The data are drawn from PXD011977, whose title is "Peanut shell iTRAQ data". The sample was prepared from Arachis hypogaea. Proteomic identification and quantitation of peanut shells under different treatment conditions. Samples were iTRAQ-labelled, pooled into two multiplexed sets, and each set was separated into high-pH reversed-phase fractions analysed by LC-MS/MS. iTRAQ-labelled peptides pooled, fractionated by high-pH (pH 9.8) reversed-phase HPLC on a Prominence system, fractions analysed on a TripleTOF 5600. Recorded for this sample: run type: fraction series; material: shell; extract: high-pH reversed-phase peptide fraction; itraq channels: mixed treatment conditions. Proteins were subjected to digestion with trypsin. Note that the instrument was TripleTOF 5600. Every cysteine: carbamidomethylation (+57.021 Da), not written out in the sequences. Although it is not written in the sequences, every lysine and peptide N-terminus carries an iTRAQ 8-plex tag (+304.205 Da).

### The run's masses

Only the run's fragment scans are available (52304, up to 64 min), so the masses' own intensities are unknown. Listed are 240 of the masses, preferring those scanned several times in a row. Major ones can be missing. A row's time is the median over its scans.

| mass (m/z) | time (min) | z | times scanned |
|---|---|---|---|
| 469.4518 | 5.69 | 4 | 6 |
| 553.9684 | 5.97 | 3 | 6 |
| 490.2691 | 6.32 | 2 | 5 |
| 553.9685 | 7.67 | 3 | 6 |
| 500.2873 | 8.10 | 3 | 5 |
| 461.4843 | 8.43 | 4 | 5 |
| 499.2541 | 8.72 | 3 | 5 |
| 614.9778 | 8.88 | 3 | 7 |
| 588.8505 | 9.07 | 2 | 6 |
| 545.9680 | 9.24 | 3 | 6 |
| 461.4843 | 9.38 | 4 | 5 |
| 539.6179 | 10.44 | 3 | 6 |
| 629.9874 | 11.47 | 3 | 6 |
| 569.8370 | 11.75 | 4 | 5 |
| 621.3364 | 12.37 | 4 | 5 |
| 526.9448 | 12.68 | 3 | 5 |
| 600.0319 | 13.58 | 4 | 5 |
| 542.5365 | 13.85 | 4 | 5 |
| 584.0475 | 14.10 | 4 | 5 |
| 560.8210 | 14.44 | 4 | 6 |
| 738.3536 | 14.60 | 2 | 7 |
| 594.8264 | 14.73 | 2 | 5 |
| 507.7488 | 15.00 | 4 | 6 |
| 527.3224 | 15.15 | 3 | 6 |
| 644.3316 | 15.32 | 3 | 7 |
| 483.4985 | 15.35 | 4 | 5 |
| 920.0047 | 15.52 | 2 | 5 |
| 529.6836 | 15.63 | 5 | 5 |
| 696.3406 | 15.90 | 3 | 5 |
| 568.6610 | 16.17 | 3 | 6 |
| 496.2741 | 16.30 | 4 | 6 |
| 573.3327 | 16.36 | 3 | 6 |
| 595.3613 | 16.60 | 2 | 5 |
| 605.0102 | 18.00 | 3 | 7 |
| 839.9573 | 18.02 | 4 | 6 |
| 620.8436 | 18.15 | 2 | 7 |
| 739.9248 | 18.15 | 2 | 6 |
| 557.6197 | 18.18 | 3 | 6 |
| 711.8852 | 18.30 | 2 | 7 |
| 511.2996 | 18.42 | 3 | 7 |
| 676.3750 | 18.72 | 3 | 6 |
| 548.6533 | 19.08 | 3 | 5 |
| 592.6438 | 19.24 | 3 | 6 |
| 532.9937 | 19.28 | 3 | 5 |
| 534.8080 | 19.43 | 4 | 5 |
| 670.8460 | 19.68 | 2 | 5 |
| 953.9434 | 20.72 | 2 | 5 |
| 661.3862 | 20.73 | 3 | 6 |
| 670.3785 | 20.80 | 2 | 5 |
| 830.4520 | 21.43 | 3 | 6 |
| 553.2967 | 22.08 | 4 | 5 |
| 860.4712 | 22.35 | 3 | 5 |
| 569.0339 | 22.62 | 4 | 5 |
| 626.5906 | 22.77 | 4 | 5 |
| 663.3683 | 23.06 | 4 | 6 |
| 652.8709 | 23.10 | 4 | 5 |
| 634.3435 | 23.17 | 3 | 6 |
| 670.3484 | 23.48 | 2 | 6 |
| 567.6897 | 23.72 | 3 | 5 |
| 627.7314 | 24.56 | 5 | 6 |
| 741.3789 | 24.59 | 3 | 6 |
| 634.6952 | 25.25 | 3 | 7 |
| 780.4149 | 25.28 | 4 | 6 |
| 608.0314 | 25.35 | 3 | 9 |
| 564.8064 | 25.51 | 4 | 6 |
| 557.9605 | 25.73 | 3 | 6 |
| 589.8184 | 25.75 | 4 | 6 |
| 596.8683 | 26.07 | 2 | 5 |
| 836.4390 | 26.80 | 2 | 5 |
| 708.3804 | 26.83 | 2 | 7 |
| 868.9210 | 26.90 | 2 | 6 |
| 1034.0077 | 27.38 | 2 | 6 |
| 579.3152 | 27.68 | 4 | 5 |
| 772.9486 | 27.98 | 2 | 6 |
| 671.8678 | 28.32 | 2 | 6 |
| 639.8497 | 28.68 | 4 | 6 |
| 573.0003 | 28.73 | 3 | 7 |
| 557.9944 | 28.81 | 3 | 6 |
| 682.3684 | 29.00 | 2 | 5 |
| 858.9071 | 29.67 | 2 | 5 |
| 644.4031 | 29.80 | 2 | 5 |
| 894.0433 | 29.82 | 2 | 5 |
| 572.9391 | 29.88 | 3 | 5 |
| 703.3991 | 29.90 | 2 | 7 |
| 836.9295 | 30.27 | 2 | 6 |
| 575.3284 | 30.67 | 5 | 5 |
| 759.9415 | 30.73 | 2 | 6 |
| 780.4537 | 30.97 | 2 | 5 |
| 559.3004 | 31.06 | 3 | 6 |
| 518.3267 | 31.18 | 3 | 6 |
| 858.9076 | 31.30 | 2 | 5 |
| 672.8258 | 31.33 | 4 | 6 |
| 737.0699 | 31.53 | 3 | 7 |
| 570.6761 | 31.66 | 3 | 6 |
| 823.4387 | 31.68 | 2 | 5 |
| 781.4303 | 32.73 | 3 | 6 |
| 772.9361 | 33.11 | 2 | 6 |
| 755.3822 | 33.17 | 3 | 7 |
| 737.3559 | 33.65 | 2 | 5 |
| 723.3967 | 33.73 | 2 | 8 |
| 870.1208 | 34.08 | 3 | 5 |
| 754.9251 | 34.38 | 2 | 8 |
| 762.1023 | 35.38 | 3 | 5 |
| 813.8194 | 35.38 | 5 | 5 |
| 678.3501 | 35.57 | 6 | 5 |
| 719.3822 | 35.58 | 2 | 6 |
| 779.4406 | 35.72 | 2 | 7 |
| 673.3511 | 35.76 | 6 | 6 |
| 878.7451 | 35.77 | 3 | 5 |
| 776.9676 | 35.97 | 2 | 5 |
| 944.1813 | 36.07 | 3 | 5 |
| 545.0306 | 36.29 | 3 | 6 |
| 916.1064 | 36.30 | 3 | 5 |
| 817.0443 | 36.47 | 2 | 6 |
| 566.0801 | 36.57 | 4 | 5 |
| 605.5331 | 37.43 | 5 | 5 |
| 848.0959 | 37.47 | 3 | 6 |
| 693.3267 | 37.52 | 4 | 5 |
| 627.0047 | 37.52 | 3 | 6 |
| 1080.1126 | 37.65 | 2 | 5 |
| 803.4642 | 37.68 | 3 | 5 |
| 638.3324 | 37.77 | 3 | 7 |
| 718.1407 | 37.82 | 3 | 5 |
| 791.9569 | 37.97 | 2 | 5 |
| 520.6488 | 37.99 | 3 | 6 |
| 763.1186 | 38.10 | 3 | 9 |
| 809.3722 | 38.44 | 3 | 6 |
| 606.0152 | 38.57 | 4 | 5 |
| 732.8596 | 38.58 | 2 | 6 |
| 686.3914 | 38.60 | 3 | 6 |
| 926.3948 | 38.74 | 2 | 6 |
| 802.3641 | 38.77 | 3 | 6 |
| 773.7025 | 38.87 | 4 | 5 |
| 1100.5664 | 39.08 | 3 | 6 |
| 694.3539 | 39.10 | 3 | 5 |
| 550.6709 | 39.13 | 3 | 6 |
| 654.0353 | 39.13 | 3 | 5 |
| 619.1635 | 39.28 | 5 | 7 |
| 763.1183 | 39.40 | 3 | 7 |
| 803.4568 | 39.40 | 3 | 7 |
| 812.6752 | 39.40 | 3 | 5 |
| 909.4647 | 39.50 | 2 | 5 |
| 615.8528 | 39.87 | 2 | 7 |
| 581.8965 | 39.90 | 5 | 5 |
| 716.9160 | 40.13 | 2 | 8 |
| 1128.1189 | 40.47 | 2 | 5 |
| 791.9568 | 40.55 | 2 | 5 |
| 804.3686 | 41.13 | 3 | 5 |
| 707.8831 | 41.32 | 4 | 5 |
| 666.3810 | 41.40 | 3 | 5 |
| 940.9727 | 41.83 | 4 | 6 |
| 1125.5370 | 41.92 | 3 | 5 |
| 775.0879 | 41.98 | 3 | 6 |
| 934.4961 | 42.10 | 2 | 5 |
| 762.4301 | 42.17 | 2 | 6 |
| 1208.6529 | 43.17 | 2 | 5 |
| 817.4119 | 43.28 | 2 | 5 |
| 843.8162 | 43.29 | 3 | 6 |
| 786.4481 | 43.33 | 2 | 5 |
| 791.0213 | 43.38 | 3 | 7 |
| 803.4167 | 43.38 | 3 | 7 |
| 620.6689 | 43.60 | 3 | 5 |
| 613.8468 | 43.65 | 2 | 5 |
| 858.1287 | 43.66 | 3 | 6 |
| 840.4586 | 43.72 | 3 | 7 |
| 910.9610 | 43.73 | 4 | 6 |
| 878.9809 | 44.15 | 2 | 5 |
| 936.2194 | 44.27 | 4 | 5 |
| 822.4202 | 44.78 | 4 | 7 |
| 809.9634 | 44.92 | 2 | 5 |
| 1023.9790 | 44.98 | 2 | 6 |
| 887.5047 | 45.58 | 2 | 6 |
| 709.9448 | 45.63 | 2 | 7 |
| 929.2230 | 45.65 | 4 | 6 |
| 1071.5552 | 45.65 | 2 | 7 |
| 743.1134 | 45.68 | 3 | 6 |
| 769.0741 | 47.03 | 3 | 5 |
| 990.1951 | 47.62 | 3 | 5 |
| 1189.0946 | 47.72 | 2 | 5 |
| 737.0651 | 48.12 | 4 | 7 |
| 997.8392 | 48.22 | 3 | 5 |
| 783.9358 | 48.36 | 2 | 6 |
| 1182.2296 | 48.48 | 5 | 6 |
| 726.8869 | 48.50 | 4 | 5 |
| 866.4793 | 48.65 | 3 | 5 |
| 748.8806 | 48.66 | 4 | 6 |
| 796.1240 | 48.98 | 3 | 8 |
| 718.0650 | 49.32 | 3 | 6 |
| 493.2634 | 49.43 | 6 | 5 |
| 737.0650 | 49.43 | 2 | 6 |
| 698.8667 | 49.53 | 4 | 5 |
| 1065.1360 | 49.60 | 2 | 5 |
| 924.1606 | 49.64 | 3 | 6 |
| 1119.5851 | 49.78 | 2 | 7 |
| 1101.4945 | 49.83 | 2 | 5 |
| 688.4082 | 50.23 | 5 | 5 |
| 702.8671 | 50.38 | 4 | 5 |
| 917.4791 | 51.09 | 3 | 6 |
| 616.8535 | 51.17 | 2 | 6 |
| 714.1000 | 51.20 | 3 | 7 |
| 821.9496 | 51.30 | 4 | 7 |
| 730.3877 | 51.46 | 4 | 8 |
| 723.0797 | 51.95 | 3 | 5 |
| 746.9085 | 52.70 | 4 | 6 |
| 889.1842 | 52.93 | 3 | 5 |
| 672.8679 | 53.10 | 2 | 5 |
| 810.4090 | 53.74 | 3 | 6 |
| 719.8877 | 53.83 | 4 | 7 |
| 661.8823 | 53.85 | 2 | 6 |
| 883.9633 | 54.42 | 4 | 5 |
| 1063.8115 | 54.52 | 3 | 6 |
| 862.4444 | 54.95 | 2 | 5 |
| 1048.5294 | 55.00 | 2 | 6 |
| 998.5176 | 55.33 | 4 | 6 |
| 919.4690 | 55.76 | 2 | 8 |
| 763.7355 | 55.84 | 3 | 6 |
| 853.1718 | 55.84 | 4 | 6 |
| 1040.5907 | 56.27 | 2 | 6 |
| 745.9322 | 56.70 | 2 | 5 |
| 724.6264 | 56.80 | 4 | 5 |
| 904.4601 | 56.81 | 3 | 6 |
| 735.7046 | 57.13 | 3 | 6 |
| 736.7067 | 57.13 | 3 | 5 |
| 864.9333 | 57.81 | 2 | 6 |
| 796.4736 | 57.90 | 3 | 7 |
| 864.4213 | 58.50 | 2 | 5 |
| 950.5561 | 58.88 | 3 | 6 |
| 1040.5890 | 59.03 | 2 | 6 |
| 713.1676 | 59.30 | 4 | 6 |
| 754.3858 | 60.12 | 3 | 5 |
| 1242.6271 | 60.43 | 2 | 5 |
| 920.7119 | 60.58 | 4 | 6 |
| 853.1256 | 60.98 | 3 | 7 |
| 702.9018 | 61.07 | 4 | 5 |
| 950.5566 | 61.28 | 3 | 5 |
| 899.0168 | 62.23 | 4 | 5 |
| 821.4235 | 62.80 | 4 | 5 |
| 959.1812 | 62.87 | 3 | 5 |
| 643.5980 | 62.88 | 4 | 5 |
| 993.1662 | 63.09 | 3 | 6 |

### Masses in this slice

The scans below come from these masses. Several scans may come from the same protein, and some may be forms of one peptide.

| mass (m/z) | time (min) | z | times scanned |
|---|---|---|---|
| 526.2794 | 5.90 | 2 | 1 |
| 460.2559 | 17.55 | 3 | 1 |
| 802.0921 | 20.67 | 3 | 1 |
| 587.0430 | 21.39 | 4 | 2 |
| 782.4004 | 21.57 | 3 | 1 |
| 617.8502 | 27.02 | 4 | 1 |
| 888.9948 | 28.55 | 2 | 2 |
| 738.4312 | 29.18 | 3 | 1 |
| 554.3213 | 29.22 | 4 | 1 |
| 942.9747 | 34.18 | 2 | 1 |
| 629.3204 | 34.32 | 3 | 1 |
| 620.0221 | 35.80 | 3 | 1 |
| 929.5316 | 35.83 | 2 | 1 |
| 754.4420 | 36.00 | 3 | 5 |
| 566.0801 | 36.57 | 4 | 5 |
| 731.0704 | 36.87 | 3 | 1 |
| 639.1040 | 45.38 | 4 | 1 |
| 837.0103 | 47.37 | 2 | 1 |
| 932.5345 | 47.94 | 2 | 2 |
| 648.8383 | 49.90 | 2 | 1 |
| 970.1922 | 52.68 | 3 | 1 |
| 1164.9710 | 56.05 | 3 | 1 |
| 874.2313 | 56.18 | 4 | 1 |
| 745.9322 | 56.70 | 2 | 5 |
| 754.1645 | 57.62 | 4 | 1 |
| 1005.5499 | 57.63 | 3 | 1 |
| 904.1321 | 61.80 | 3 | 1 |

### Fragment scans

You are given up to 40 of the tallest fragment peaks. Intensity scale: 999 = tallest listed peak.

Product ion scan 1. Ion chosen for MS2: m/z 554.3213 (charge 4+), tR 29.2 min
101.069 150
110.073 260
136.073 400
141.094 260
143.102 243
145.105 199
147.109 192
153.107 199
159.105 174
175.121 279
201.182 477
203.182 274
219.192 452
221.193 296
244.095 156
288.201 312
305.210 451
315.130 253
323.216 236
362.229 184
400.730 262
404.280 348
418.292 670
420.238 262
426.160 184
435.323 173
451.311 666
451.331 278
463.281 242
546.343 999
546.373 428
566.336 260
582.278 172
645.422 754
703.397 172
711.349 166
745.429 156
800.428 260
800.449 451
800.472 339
Matched peaks:
451.311,y1 +K
566.336,y2 +D
703.397,y3 +H
800.449,y4 +P
400.730,y4++
418.292,b1 +L
546.343,b2 +Q
645.422,b3 +V
101.069,Q immonium
110.073,H immonium
305.210,tag ion
First choice: LQVIEAQDLVPHDK isolated at M+1 - 85%; else LQVIEAQ(deam)DLVPHDK - 5%
Either deamidation, or the instrument picked a heavier isotope.
Protein: C2 domain-containing protein (Ahy_A03g015848, A0A445E1M6)

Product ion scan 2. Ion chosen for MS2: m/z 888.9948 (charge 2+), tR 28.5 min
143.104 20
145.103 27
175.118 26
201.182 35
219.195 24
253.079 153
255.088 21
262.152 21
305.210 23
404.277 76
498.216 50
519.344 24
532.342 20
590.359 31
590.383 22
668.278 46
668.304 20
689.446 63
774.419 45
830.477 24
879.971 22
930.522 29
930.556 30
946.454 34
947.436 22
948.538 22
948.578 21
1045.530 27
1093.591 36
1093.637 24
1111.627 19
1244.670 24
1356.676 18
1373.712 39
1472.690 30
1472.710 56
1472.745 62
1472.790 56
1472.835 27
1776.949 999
Matched peaks:
175.118,y1 +R
774.419,y7
946.454,y9 +GD
1045.530,y10 +V
1373.712,y13 +QTV
404.277,b1 +V
532.342,b2 +Q
1356.676,y13-NH3
879.971,prec-H2O++
First choice: VQTVVGDLATQGER - 90%
Protein: C2 domain-containing protein (Ahy_A03g015848, A0A445E1M6)

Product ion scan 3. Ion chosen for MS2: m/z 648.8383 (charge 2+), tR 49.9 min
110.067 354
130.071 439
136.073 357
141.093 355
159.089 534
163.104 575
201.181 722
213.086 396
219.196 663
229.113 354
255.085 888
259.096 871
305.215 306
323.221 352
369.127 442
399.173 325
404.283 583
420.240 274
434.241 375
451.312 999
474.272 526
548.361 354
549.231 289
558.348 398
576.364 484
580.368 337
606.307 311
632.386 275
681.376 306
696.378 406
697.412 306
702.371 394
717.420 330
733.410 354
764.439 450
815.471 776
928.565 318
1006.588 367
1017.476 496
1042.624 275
Matched peaks: -
First choice: no confident match

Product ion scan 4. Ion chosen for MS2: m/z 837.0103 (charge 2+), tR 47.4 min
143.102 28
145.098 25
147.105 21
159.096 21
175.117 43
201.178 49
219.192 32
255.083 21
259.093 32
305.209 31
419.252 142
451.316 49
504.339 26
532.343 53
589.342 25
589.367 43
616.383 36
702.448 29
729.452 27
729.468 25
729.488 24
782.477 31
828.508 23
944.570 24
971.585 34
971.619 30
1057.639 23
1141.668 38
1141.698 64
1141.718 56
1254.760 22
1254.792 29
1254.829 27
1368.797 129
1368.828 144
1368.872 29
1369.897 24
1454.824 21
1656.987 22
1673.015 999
Matched peaks:
175.117,y1 +R
616.383,y6
729.468,y7 +L
971.585,y9 +LE
1141.698,y11 +GI
1254.792,y12 +I
419.252,b1 +N
532.343,b2 +I
589.367,b3 +G
702.448,b4 +I
944.570,b6 +LE
1057.639,b7 +L
504.339,a2
828.508,prec-NH3++
First choice: NIGILELGILSAR - 99%
Protein: C2 domain-containing protein (Ahy_A03g015848, A0A445E1M6)

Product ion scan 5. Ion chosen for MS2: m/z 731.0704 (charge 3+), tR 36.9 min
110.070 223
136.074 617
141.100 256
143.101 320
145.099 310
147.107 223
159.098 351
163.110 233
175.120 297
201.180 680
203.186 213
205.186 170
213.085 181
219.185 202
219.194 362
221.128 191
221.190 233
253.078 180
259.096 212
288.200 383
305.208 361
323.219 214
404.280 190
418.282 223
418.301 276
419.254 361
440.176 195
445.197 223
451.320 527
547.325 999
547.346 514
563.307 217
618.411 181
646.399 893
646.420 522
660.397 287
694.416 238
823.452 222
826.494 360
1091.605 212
Matched peaks:
451.320,y1 +K
694.416,y3 +EN
823.452,y4 +E
418.301,b1 +L
547.346,b2 +E
646.399,b3 +V
826.494,b5-H2O
618.411,a3
136.074,Y immonium
First choice: LEVPTYTFLEENK - 99%
Protein: quinol--cytochrome-c reductase (Ahy_B06g084479, A0A444YS04)

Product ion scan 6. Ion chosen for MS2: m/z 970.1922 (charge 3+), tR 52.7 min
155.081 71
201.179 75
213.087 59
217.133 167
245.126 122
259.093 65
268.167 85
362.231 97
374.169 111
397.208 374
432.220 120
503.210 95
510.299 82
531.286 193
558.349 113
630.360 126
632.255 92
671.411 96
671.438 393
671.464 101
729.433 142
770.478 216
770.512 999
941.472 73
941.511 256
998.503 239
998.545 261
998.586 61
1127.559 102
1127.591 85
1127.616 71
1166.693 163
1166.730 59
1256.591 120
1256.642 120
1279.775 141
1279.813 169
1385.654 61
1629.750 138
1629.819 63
Matched peaks:
432.220,y3 +QER
531.286,y4 +V
630.360,y5 +V
729.433,y6 +V
941.511,y8 +PD
998.545,y9 +G
1127.559,y10 +E
1256.591,y11 +E
1385.654,y12 +E
1629.750,y14 +PF
362.231,b1 +G
558.349,b3 +PV
671.438,b4 +L
770.512,b5 +V
1166.693,b9
1279.775,b10 +L
155.081,int. PG
213.087,int. PD
217.133,int. PF-CO
245.126,int. PF
259.093,int. EE
268.167,int. PGL
374.169,int. PFE
397.208,int. PGLE
503.210,int. PFEE
632.255,int. PFEEE
First choice: GPVLVPGLELPFEEEGPDVVVQER - 99%
Protein: CBM20 domain-containing protein (Ahy_B02g061162, A0A445AKG0)

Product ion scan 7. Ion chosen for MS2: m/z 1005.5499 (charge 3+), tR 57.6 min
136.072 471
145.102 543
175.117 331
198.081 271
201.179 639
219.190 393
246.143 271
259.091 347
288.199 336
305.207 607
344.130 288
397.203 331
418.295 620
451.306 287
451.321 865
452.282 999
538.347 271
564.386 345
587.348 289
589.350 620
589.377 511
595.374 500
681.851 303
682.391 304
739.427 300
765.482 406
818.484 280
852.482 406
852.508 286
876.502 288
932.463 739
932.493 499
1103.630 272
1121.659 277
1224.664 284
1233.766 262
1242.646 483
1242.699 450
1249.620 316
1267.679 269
Matched peaks:
451.321,y1 +K
765.482,y4 +NSL
1233.766,y8
418.295,b1 +I
589.350,b3 +GN
932.493,b6 +PMD
876.502,y5-NH3
1103.630,y7-NH3
1249.620,b9-H2O
344.130,int. PMD
First choice: IGNPMDYATLEGTILNIQNSLK isolated at M+1 - 50%; else IGNPMDYATLEGTILN(deam)IQNSLK - 20%
Either deamidation, or the instrument picked a heavier isotope.
Protein: RCK N-terminal domain-containing protein (Ahy_B09g097702, A0A444XQ44), if the peptide is right

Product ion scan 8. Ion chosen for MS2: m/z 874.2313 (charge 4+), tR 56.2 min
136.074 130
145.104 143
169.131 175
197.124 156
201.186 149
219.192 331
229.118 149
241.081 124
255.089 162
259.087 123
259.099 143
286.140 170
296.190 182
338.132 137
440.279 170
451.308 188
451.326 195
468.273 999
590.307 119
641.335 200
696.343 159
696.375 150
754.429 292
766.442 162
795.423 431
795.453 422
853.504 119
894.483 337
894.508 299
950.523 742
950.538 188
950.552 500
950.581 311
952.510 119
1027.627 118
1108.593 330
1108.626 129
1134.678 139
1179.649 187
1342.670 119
Matched peaks:
451.326,y1 +K
754.429,y4 +DTS
853.504,y5 +V
950.552,y6 +P
1134.678,y8 +AI
468.273,b1 +Y
696.375,b3 +PM
795.423,b4 +V
894.508,b5 +V
1108.593,b7 +VD
1179.649,b8 +A
440.279,a1
229.118,int. VE
286.140,int. VDA
641.335,int. PMVVVD
136.074,Y immonium
First choice: YPMVVVDAVEEEPVVIDGIAIPVDTSK isolated at M+1 - 90%
Protein: 5'-3' exoribonuclease (Ahy_B06g079833, A0A444YGA3)

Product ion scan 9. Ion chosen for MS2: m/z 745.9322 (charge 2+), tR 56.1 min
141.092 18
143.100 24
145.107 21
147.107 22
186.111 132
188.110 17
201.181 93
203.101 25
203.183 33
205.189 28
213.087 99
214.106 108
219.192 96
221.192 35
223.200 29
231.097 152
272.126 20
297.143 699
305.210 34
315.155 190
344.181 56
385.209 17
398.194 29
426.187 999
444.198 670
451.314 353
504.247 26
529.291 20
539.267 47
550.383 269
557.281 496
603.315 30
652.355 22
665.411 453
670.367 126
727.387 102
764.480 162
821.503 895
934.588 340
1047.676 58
Matched peaks: -
First choice: no peptide assigned

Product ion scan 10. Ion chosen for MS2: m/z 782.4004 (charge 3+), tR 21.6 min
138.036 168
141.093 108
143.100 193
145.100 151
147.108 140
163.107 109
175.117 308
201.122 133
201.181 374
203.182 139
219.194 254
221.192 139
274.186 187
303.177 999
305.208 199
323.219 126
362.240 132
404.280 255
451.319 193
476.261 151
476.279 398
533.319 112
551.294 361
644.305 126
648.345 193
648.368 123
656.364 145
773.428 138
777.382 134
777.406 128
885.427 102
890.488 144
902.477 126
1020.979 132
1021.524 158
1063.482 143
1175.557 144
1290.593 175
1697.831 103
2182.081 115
Matched peaks:
175.117,y1 +R
303.177,y2 +Q
644.305,y5 +PED
885.427,y7 +QL
1697.831,y14
404.280,b1 +V
533.319,b2 +E
648.345,b3 +D
777.382,b4 +E
890.488,b5 +L
305.208,tag ion
First choice: VEDELIADRDQLPEDQR - 99%
Protein: Uncharacterized protein (Ahy_B01g052260, A0A445AP34)

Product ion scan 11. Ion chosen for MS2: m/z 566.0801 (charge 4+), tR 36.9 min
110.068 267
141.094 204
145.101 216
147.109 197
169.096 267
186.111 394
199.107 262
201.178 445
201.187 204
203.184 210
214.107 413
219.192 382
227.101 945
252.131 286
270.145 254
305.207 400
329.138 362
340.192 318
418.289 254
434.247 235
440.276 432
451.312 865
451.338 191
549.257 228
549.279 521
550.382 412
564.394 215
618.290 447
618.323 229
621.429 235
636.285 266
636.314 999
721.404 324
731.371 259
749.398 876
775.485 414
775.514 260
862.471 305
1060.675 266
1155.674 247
Matched peaks:
451.312,y1 +K
550.382,y2 +V
621.429,y3 +A
1060.675,y8
434.247,b1 +E
549.279,b2 +N(deam)
636.314,b3 +S
749.398,b4 +I
862.471,b5 +I
618.290,b3-H2O
731.371,b4-H2O
721.404,a4
252.131,int. PAT-H2O
270.145,int. PAT
First choice: EN(deam)SIIPEIPATVAAVK - 98%
Protein: quinol--cytochrome-c reductase (Ahy_B06g084479, A0A444YS04)

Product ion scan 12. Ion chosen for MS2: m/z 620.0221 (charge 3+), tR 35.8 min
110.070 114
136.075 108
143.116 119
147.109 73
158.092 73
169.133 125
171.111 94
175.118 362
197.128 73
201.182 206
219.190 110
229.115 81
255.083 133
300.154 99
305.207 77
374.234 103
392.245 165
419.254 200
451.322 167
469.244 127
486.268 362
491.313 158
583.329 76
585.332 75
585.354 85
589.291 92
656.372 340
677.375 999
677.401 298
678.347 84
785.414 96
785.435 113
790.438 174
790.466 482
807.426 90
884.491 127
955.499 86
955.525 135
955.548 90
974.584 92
Matched peaks:
175.118,y1 +R
486.268,y4 +PVD
585.332,y5 +V
656.372,y6 +A
785.414,y7 +E
884.491,y8 +V
955.525,y9 +A
392.245,b1 +S
491.313,b2 +V
677.375,b4 +AD
790.466,b5 +I
974.584,b7 +IA
158.092,y1-NH3
469.244,y4-NH3
169.133,int. VP-CO
197.128,int. VP
300.154,int. ADI
First choice: SVADIIAVEAVPVDR - 99%
Protein: ATP synthase subunit delta', mitochondrial (DS421_19g648370, A0A6B9V7J1)

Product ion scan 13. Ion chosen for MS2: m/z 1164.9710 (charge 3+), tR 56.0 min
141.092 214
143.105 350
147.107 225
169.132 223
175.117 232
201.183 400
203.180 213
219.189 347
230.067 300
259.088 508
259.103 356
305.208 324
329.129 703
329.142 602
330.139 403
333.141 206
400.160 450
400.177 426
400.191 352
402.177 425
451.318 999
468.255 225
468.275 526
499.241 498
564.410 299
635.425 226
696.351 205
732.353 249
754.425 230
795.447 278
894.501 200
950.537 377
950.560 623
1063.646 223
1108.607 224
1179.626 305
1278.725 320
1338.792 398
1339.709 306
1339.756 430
Matched peaks:
451.318,y1 +K
754.425,y4 +DTS
950.537,y6 +PV
1063.646,y7 +I
468.275,b1 +Y
795.447,b4 +PMV
894.501,b5 +V
1108.607,b7 +VD
1179.626,b8 +A
1278.725,b9 +V
First choice: YPMVVVDAVEEEPVVIDGIAIPVDTSK - 90%
Protein: 5'-3' exoribonuclease (Ahy_B06g079833, A0A444YGA3)

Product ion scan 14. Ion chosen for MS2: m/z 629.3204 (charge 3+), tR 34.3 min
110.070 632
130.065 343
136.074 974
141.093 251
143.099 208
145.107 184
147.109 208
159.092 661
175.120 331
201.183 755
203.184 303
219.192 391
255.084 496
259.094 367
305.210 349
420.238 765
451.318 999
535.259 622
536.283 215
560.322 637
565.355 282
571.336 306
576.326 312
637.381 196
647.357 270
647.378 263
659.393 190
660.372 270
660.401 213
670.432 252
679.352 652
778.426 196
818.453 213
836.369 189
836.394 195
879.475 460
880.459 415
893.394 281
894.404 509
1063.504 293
Matched peaks:
175.120,y1 +R
560.322,y5
659.393,y6 +V
879.475,y8 +GY
420.238,b1 +D
535.259,b2 +D
836.369,b4 +WD
893.394,b5 +G
1063.504,b7 +LG
136.074,Y immonium
159.092,W immonium
660.401,y6 isotope
894.404,b5 isotope
First choice: DDWDGLGYVSNIAR isolated at M+1 - 99%
Protein: Dipeptide epimerase (Ahy_B03g061924, A0A444ZSH0)

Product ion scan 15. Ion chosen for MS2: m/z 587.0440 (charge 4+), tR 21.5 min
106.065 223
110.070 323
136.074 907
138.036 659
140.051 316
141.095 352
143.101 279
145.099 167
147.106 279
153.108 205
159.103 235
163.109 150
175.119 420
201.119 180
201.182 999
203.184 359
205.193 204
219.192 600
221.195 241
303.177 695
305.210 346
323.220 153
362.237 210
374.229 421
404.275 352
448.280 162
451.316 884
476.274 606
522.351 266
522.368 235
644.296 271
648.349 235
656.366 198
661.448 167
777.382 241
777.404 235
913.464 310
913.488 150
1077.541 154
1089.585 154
Same neutral mass as scan 10, at another charge and at about the same time. The peaks in common include scan 10's b1, b3, y1, y2 and y5.
Matched peaks:
175.119,y1 +R
303.177,y2 +Q
644.296,y5 +PED
404.275,b1 +V
648.349,b3 +ED
1077.541,b16-NH3++
305.210,tag ion
First choice: VEDELIADRDQLPEDQR - 90%
Protein: Uncharacterized protein (Ahy_B01g052260, A0A445AP34)

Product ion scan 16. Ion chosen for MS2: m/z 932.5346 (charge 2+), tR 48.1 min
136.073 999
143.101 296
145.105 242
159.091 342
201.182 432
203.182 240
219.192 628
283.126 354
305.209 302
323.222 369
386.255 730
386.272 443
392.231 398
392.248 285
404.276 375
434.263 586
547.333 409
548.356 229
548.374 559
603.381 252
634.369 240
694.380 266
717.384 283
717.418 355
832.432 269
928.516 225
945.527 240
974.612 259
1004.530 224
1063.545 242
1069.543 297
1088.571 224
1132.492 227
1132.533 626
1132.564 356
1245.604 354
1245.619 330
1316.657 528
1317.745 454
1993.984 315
Matched peaks:
694.380,y5
1004.530,y8 +NPV
1317.745,y11 +SLL
434.263,b1 +E
547.333,b2 +I
634.369,b3 +S
136.073,Y immonium
159.091,W immonium
First choice: EISLLNPVWVYAR - 90%
Protein: Phytochrome (Ahy_B03g064971, A0A445A0L3)

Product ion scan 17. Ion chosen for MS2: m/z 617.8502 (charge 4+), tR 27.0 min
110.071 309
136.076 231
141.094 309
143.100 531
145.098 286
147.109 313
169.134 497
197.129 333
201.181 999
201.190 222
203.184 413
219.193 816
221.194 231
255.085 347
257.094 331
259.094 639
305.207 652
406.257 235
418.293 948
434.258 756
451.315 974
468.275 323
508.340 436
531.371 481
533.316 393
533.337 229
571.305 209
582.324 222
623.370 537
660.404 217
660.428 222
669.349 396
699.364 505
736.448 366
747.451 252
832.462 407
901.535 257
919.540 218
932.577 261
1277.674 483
Matched peaks:
451.315,y1 +K
434.258,b1 +E
533.316,b2 +V
832.462,b5 +IEG
582.324,b8++ +PPH
1277.674,b9 +N
406.257,a1
110.071,H immonium
First choice: EVIEGPPHNLLESVAQK - 90%
Protein: 7,8-dihydroneopterin aldolase (Ahy_B04g069182, A0A444ZBX0)

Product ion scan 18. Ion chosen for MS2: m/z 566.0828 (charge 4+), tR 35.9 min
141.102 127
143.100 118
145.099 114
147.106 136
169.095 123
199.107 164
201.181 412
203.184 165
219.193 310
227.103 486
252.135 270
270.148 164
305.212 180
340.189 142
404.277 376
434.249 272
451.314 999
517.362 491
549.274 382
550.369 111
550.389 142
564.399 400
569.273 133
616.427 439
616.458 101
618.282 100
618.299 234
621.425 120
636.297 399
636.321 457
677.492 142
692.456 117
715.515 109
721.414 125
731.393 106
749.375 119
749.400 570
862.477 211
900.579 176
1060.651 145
Same precursor as scan 11. The peaks in common include that scan's b1, b2, b3, b4, b5, y1, y2 and y3.
Matched peaks:
451.314,y1 +K
550.389,y2 +V
621.425,y3 +A
692.456,y4 +A
1060.651,y8
434.249,b1 +E
549.274,b2 +N(deam)
636.321,b3 +S
749.400,b4 +I
862.477,b5 +I
618.299,b3-H2O
731.393,b4-H2O
305.212,tag ion
First choice: EN(deam)SIIPEIPATVAAVK - 99%
Protein: quinol--cytochrome-c reductase (Ahy_B06g084479, A0A444YS04)

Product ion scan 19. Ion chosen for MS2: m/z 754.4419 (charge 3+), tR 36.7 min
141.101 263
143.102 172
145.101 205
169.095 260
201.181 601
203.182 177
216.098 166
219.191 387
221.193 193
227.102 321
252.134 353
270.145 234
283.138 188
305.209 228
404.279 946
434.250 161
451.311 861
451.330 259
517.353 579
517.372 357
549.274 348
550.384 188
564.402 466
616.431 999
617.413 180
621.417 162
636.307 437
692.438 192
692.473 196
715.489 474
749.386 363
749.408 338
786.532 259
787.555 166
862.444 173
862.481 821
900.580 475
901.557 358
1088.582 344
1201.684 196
Same neutral mass as scan 18, at another charge. Shared peaks include scan 18's b1, b2, b3, b4, b5, y1, y2 and y3.
Matched peaks:
451.311,y1 +K
550.384,y2 +V
621.417,y3 +A
692.473,y4 +A
434.250,b1 +E
549.274,b2 +N(deam)
636.307,b3 +S
749.408,b4 +I
862.481,b5 +I
1088.582,b7 +PE
1201.684,b8 +I
252.134,int. PAT-H2O
270.145,int. PAT
305.209,tag ion
First choice: EN(deam)SIIPEIPATVAAVK - 99%
Protein: quinol--cytochrome-c reductase (Ahy_B06g084479, A0A444YS04)

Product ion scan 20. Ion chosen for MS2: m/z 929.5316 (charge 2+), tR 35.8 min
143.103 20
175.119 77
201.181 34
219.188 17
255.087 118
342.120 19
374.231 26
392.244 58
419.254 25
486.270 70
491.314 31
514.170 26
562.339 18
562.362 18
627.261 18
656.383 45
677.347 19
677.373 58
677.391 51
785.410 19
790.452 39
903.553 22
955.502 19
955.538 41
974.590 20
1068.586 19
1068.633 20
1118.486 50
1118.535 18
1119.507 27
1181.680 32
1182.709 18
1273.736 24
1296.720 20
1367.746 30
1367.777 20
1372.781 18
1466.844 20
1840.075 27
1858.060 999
Same neutral mass as scan 12, at another charge and at about the same time. Shared peaks include scan 12's b4, b5, b7, y1, y4, y6, y7 and y9.
Matched peaks:
175.119,y1 +R
486.270,y4 +PVD
656.383,y6 +AV
785.410,y7 +E
955.538,y9 +AV
1068.586,y10 +I
1181.680,y11 +I
1296.720,y12 +D
1367.746,y13 +A
1466.844,y14 +V
392.244,b1 +S
491.314,b2 +V
562.339,b3 +A
677.373,b4 +D
790.452,b5 +I
903.553,b6 +I
974.590,b7 +A
1273.736,b10 +VEA
1372.781,b11 +V
1858.060,prec
First choice: SVADIIAVEAVPVDR - 99%
Protein: ATP synthase subunit delta', mitochondrial (DS421_19g648370, A0A6B9V7J1)

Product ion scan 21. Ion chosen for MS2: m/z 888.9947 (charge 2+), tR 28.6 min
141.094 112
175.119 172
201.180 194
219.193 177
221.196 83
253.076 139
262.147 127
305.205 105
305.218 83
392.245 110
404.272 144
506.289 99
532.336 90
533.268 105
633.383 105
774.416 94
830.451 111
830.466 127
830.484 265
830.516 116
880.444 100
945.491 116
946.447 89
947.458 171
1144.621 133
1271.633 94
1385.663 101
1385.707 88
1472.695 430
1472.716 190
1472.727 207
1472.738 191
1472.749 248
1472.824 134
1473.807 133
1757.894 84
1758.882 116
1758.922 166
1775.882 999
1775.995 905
Same precursor as scan 2 and at about the same time. The peaks in common include scan 2's b1, b2, y1, y7 and y9.
Matched peaks:
175.119,y1 +R
774.416,y7
946.447,y9 +GD
404.272,b1 +V
532.336,b2 +Q
633.383,b3 +T
1473.807,b12
First choice: VQTVVGDLATQGER - 90%
Protein: C2 domain-containing protein (Ahy_A03g015848, A0A445E1M6)

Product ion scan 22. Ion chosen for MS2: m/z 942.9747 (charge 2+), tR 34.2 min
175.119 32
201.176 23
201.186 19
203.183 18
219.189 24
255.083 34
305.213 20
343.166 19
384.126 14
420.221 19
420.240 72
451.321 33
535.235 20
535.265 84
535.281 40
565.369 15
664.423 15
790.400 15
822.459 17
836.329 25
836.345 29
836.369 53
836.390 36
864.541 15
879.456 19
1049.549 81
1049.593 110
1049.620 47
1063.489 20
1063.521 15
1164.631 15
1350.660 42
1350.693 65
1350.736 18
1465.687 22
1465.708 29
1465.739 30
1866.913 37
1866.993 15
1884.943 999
Matched peaks:
175.119,y1 +R
822.459,y7
879.456,y8 +G
1049.593,y10 +GL
1350.693,y12 +WD
1465.708,y13 +D
420.240,b1 +D
535.265,b2 +D
836.369,b4 +WD
1063.489,b7 +GLG
1884.943,prec
305.213,tag ion
First choice: DDWDGLGYVSNIAR - 90%
Protein: Dipeptide epimerase (Ahy_B03g061924, A0A444ZSH0)

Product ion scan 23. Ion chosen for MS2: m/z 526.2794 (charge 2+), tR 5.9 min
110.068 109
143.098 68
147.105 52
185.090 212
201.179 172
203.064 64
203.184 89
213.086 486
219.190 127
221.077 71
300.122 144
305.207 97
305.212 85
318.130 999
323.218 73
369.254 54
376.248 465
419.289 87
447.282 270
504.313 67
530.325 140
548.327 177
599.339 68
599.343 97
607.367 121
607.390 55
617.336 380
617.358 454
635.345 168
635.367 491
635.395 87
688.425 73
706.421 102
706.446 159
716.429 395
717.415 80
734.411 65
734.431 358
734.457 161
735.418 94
Matched peaks:
221.077,y2 +DS
318.130,y3 +P
376.248,b1 +A
447.282,b2 +A
548.327,b3 +T
635.367,b4 +S
734.431,b5 +V
203.064,y2-H2O
300.122,y3-H2O
530.325,b3-H2O
617.358,b4-H2O
716.429,b5-H2O
419.289,a2
607.367,a4
185.090,int. PD-CO
213.086,int. PD
305.212,tag ion
First choice: AATSVPDS - 99%
Protein: LIM zinc-binding domain-containing protein (Ahy_A10g049675, A0A444X2V6)

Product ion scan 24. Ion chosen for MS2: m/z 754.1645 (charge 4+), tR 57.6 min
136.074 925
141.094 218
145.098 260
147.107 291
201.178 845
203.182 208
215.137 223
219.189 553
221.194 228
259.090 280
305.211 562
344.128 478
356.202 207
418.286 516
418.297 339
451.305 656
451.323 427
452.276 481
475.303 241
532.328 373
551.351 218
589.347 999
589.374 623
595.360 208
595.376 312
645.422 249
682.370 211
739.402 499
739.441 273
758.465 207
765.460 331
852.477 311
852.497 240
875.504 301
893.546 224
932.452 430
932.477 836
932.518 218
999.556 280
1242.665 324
Matched peaks:
451.323,y1 +K
893.546,y5
418.297,b1 +I
932.477,b6
136.074,Y immonium
305.211,tag ion
First choice: IGNPMDYATLEGTILNIQNSLK - 60%
Protein: RCK N-terminal domain-containing protein (Ahy_B09g097702, A0A444XQ44), if the peptide is right

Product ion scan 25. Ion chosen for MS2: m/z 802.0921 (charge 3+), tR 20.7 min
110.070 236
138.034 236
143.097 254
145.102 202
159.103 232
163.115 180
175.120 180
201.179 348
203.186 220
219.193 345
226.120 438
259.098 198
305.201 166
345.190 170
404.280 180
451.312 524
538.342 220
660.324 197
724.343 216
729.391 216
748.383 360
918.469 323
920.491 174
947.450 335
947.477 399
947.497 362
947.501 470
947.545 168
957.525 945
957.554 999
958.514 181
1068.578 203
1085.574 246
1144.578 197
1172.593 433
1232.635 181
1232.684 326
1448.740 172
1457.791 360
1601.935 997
Matched peaks:
175.120,y1 +R
957.525,y9
1085.574,y10 +Q
1232.684,y11 +F
1457.791,y13 +PQ
729.391,y13++
748.383,b4
947.477,b6 +AQ
1172.593,b8 +PQ
660.324,b9++ +F
1068.578,y10-NH3
First choice: RGDDAQPQFQPESLVAVSR - 90%
Protein: 5'-3' exoribonuclease (Ahy_B06g079833, A0A444YGA3)

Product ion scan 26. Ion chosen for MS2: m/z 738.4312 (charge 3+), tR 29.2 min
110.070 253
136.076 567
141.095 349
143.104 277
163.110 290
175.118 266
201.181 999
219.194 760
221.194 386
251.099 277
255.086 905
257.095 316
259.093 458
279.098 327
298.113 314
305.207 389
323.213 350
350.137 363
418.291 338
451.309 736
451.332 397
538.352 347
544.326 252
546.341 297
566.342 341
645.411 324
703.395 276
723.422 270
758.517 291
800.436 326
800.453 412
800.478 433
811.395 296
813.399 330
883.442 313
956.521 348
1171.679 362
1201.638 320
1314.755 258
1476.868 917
Matched peaks:
451.309,y1 +K
566.342,y2 +D
703.395,y3 +H
800.453,y4 +P
418.291,b1 +L
645.411,b3 +QV
758.517,b4 +I
1314.755,b9
110.070,H immonium
First choice: LQVIEAQDLVPHDK - 90%
Protein: C2 domain-containing protein (Ahy_A03g015848, A0A445E1M6)

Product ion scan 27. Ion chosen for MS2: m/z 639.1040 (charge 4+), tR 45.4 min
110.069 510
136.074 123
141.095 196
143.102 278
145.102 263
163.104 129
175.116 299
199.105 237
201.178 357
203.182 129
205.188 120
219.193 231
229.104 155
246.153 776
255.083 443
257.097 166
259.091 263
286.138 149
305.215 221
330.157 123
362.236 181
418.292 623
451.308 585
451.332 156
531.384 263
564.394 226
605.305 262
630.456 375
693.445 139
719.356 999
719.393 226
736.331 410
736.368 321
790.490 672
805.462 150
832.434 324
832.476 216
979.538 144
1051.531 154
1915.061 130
Matched peaks:
451.308,y1 +K
564.394,y2 +I
693.445,y3 +E
790.490,y4 +P
362.236,b1 +G
605.305,b3 +QD
719.356,b4 +N
832.434,b5 +I
286.138,int. IGD
First choice: GQDNIFAIGDITDVPEIK - 90%
Protein: FAD/NAD(P)-binding domain-containing protein (Ahy_A03g015806, A0A445E1C2)

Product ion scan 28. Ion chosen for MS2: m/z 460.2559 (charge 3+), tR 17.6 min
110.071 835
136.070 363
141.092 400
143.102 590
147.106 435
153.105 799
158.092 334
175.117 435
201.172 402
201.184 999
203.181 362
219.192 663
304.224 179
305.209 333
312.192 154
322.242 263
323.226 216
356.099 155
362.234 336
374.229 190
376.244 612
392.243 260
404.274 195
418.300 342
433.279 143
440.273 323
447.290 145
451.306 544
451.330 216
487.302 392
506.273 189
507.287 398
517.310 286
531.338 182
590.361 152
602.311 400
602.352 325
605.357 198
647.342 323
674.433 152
Matched peaks: -
First choice: no reliable match

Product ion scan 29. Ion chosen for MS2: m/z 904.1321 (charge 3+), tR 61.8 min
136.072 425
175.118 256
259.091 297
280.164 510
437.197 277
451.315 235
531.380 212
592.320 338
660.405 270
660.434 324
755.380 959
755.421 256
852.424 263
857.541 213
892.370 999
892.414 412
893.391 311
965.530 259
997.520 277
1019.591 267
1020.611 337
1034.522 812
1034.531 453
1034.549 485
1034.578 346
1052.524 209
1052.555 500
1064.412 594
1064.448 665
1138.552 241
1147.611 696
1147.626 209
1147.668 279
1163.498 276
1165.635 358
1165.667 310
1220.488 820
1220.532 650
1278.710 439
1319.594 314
Matched peaks:
175.118,y1 +R
437.197,y3 +MM
892.370,y7
1064.412,y9 +GD
1163.498,y10 +V
1220.532,y11 +G
1319.594,y12 +V
592.320,b3 +ASE
755.380,b4 +Y
852.424,b5 +P
965.530,b6 +L
1052.555,b7 +S
1165.635,b8 +I
1278.710,b9 +I
1034.549,b7-H2O
1147.626,b8-H2O
136.072,Y immonium
First choice: ASEYPLSIILVGVGDGPWDMMR - 99%
Protein: RING-type domain-containing protein (Ahy_A03g013995, A0A445DWW3)

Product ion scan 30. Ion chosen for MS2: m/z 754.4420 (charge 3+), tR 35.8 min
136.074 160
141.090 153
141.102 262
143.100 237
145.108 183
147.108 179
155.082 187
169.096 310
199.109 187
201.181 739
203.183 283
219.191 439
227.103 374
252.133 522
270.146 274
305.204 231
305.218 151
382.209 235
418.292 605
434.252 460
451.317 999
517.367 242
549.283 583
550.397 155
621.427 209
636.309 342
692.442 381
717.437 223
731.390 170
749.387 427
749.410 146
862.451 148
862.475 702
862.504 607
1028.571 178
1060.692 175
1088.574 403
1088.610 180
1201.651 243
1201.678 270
Same precursor as scan 19. Recurring here: that scan's b1, b2, b3, b5, b7, y1 and y3.
Matched peaks:
451.317,y1 +K
621.427,y3 +AV
434.252,b1 +E
549.283,b2 +N(deam)
636.309,b3 +S
749.387,b4 +I
862.475,b5 +I
1088.574,b7 +PE
1201.651,b8 +I
731.390,b4-H2O
First choice: EN(deam)SIIPEIPATVAAVK - 99%
Protein: quinol--cytochrome-c reductase (Ahy_B06g084479, A0A444YS04)

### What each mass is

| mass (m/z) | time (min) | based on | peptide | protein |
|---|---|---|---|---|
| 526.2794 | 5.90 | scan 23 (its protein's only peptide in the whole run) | AATSVPDS | LIM zinc-binding domain-containing protein (A0A444X2V6) (rests on one peptide) |
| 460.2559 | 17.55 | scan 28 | unknown | - |
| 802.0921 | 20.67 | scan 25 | RGDDAQPQFQPESLVAVSR | 5'-3' exoribonuclease (A0A444YGA3) |
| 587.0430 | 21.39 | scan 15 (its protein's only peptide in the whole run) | VEDELIADRDQLPEDQR | Uncharacterized protein (A0A445AP34) (rests on one peptide) |
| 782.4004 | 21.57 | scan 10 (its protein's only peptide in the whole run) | VEDELIADRDQLPEDQR | Uncharacterized protein (A0A445AP34) (rests on one peptide) |
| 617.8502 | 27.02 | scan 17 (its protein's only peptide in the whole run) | EVIEGPPHNLLESVAQK | 7,8-dihydroneopterin aldolase (A0A444ZBX0) (rests on one peptide) |
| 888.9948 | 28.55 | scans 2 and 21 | VQTVVGDLATQGER | C2 domain-containing protein (A0A445E1M6) |
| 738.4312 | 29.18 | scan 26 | LQVIEAQDLVPHDK | C2 domain-containing protein (A0A445E1M6) |
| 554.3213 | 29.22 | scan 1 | LQVIEAQDLVPHDK isolated at M+1 | C2 domain-containing protein (A0A445E1M6) |
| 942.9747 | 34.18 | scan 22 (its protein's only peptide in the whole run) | DDWDGLGYVSNIAR | Dipeptide epimerase (A0A444ZSH0) (rests on one peptide) |
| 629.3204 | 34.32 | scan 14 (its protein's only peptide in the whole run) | DDWDGLGYVSNIAR isolated at M+1 | Dipeptide epimerase (A0A444ZSH0) (rests on one peptide) |
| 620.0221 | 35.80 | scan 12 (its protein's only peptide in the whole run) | SVADIIAVEAVPVDR | ATP synthase subunit delta', mitochondrial (A0A6B9V7J1) (rests on one peptide) |
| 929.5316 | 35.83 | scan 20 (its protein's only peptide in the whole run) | SVADIIAVEAVPVDR | ATP synthase subunit delta', mitochondrial (A0A6B9V7J1) (rests on one peptide) |
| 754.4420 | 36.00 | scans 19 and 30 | EN(deam)SIIPEIPATVAAVK | quinol--cytochrome-c reductase (A0A444YS04) |
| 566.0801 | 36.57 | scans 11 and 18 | EN(deam)SIIPEIPATVAAVK | quinol--cytochrome-c reductase (A0A444YS04) |
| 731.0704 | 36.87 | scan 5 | LEVPTYTFLEENK | quinol--cytochrome-c reductase (A0A444YS04) |
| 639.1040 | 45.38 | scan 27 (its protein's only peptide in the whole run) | GQDNIFAIGDITDVPEIK | FAD/NAD(P)-binding domain-containing protein (A0A445E1C2) (rests on one peptide) |
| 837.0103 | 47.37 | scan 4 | NIGILELGILSAR | C2 domain-containing protein (A0A445E1M6) |
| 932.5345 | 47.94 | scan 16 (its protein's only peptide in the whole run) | EISLLNPVWVYAR | Phytochrome (A0A445A0L3) (rests on one peptide) |
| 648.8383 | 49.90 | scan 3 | unknown | - |
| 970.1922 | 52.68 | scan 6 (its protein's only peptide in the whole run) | GPVLVPGLELPFEEEGPDVVVQER | CBM20 domain-containing protein (A0A445AKG0) (rests on one peptide) |
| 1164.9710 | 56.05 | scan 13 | YPMVVVDAVEEEPVVIDGIAIPVDTSK | 5'-3' exoribonuclease (A0A444YGA3) |
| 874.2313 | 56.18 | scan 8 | YPMVVVDAVEEEPVVIDGIAIPVDTSK isolated at M+1 | 5'-3' exoribonuclease (A0A444YGA3) |
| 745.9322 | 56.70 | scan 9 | unknown | - |
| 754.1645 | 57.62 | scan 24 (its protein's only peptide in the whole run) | IGNPMDYATLEGTILNIQNSLK (uncertain) | RCK N-terminal domain-containing protein (A0A444XQ44), if the peptide is right (rests on one peptide) |
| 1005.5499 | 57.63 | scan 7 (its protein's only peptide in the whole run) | IGNPMDYATLEGTILNIQNSLK isolated at M+1 (uncertain) | RCK N-terminal domain-containing protein (A0A444XQ44), if the peptide is right (rests on one peptide) |
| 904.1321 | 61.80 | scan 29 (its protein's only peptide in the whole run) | ASEYPLSIILVGVGDGPWDMMR | RING-type domain-containing protein (A0A445DWW3) (rests on one peptide) |

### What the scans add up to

- Scans 1, 2, 4, 21 and 26: 3 peptides of C2 domain-containing protein (Ahy_A03g015848, A0A445E1M6). These scans cover residues 449-462, 607-619 and 931-944 of its 1017 residues.
- Scans 5, 11, 18, 19 and 30: 2 peptides of quinol--cytochrome-c reductase (Ahy_B06g084479, A0A444YS04). These scans cover residues 121-136 and 307-319 of its 323 residues.
- Scans 8, 13 and 25: 2 peptides of 5'-3' exoribonuclease (Ahy_B06g079833, A0A444YGA3). These scans cover residues 14-40 and 426-444 of its 1081 residues.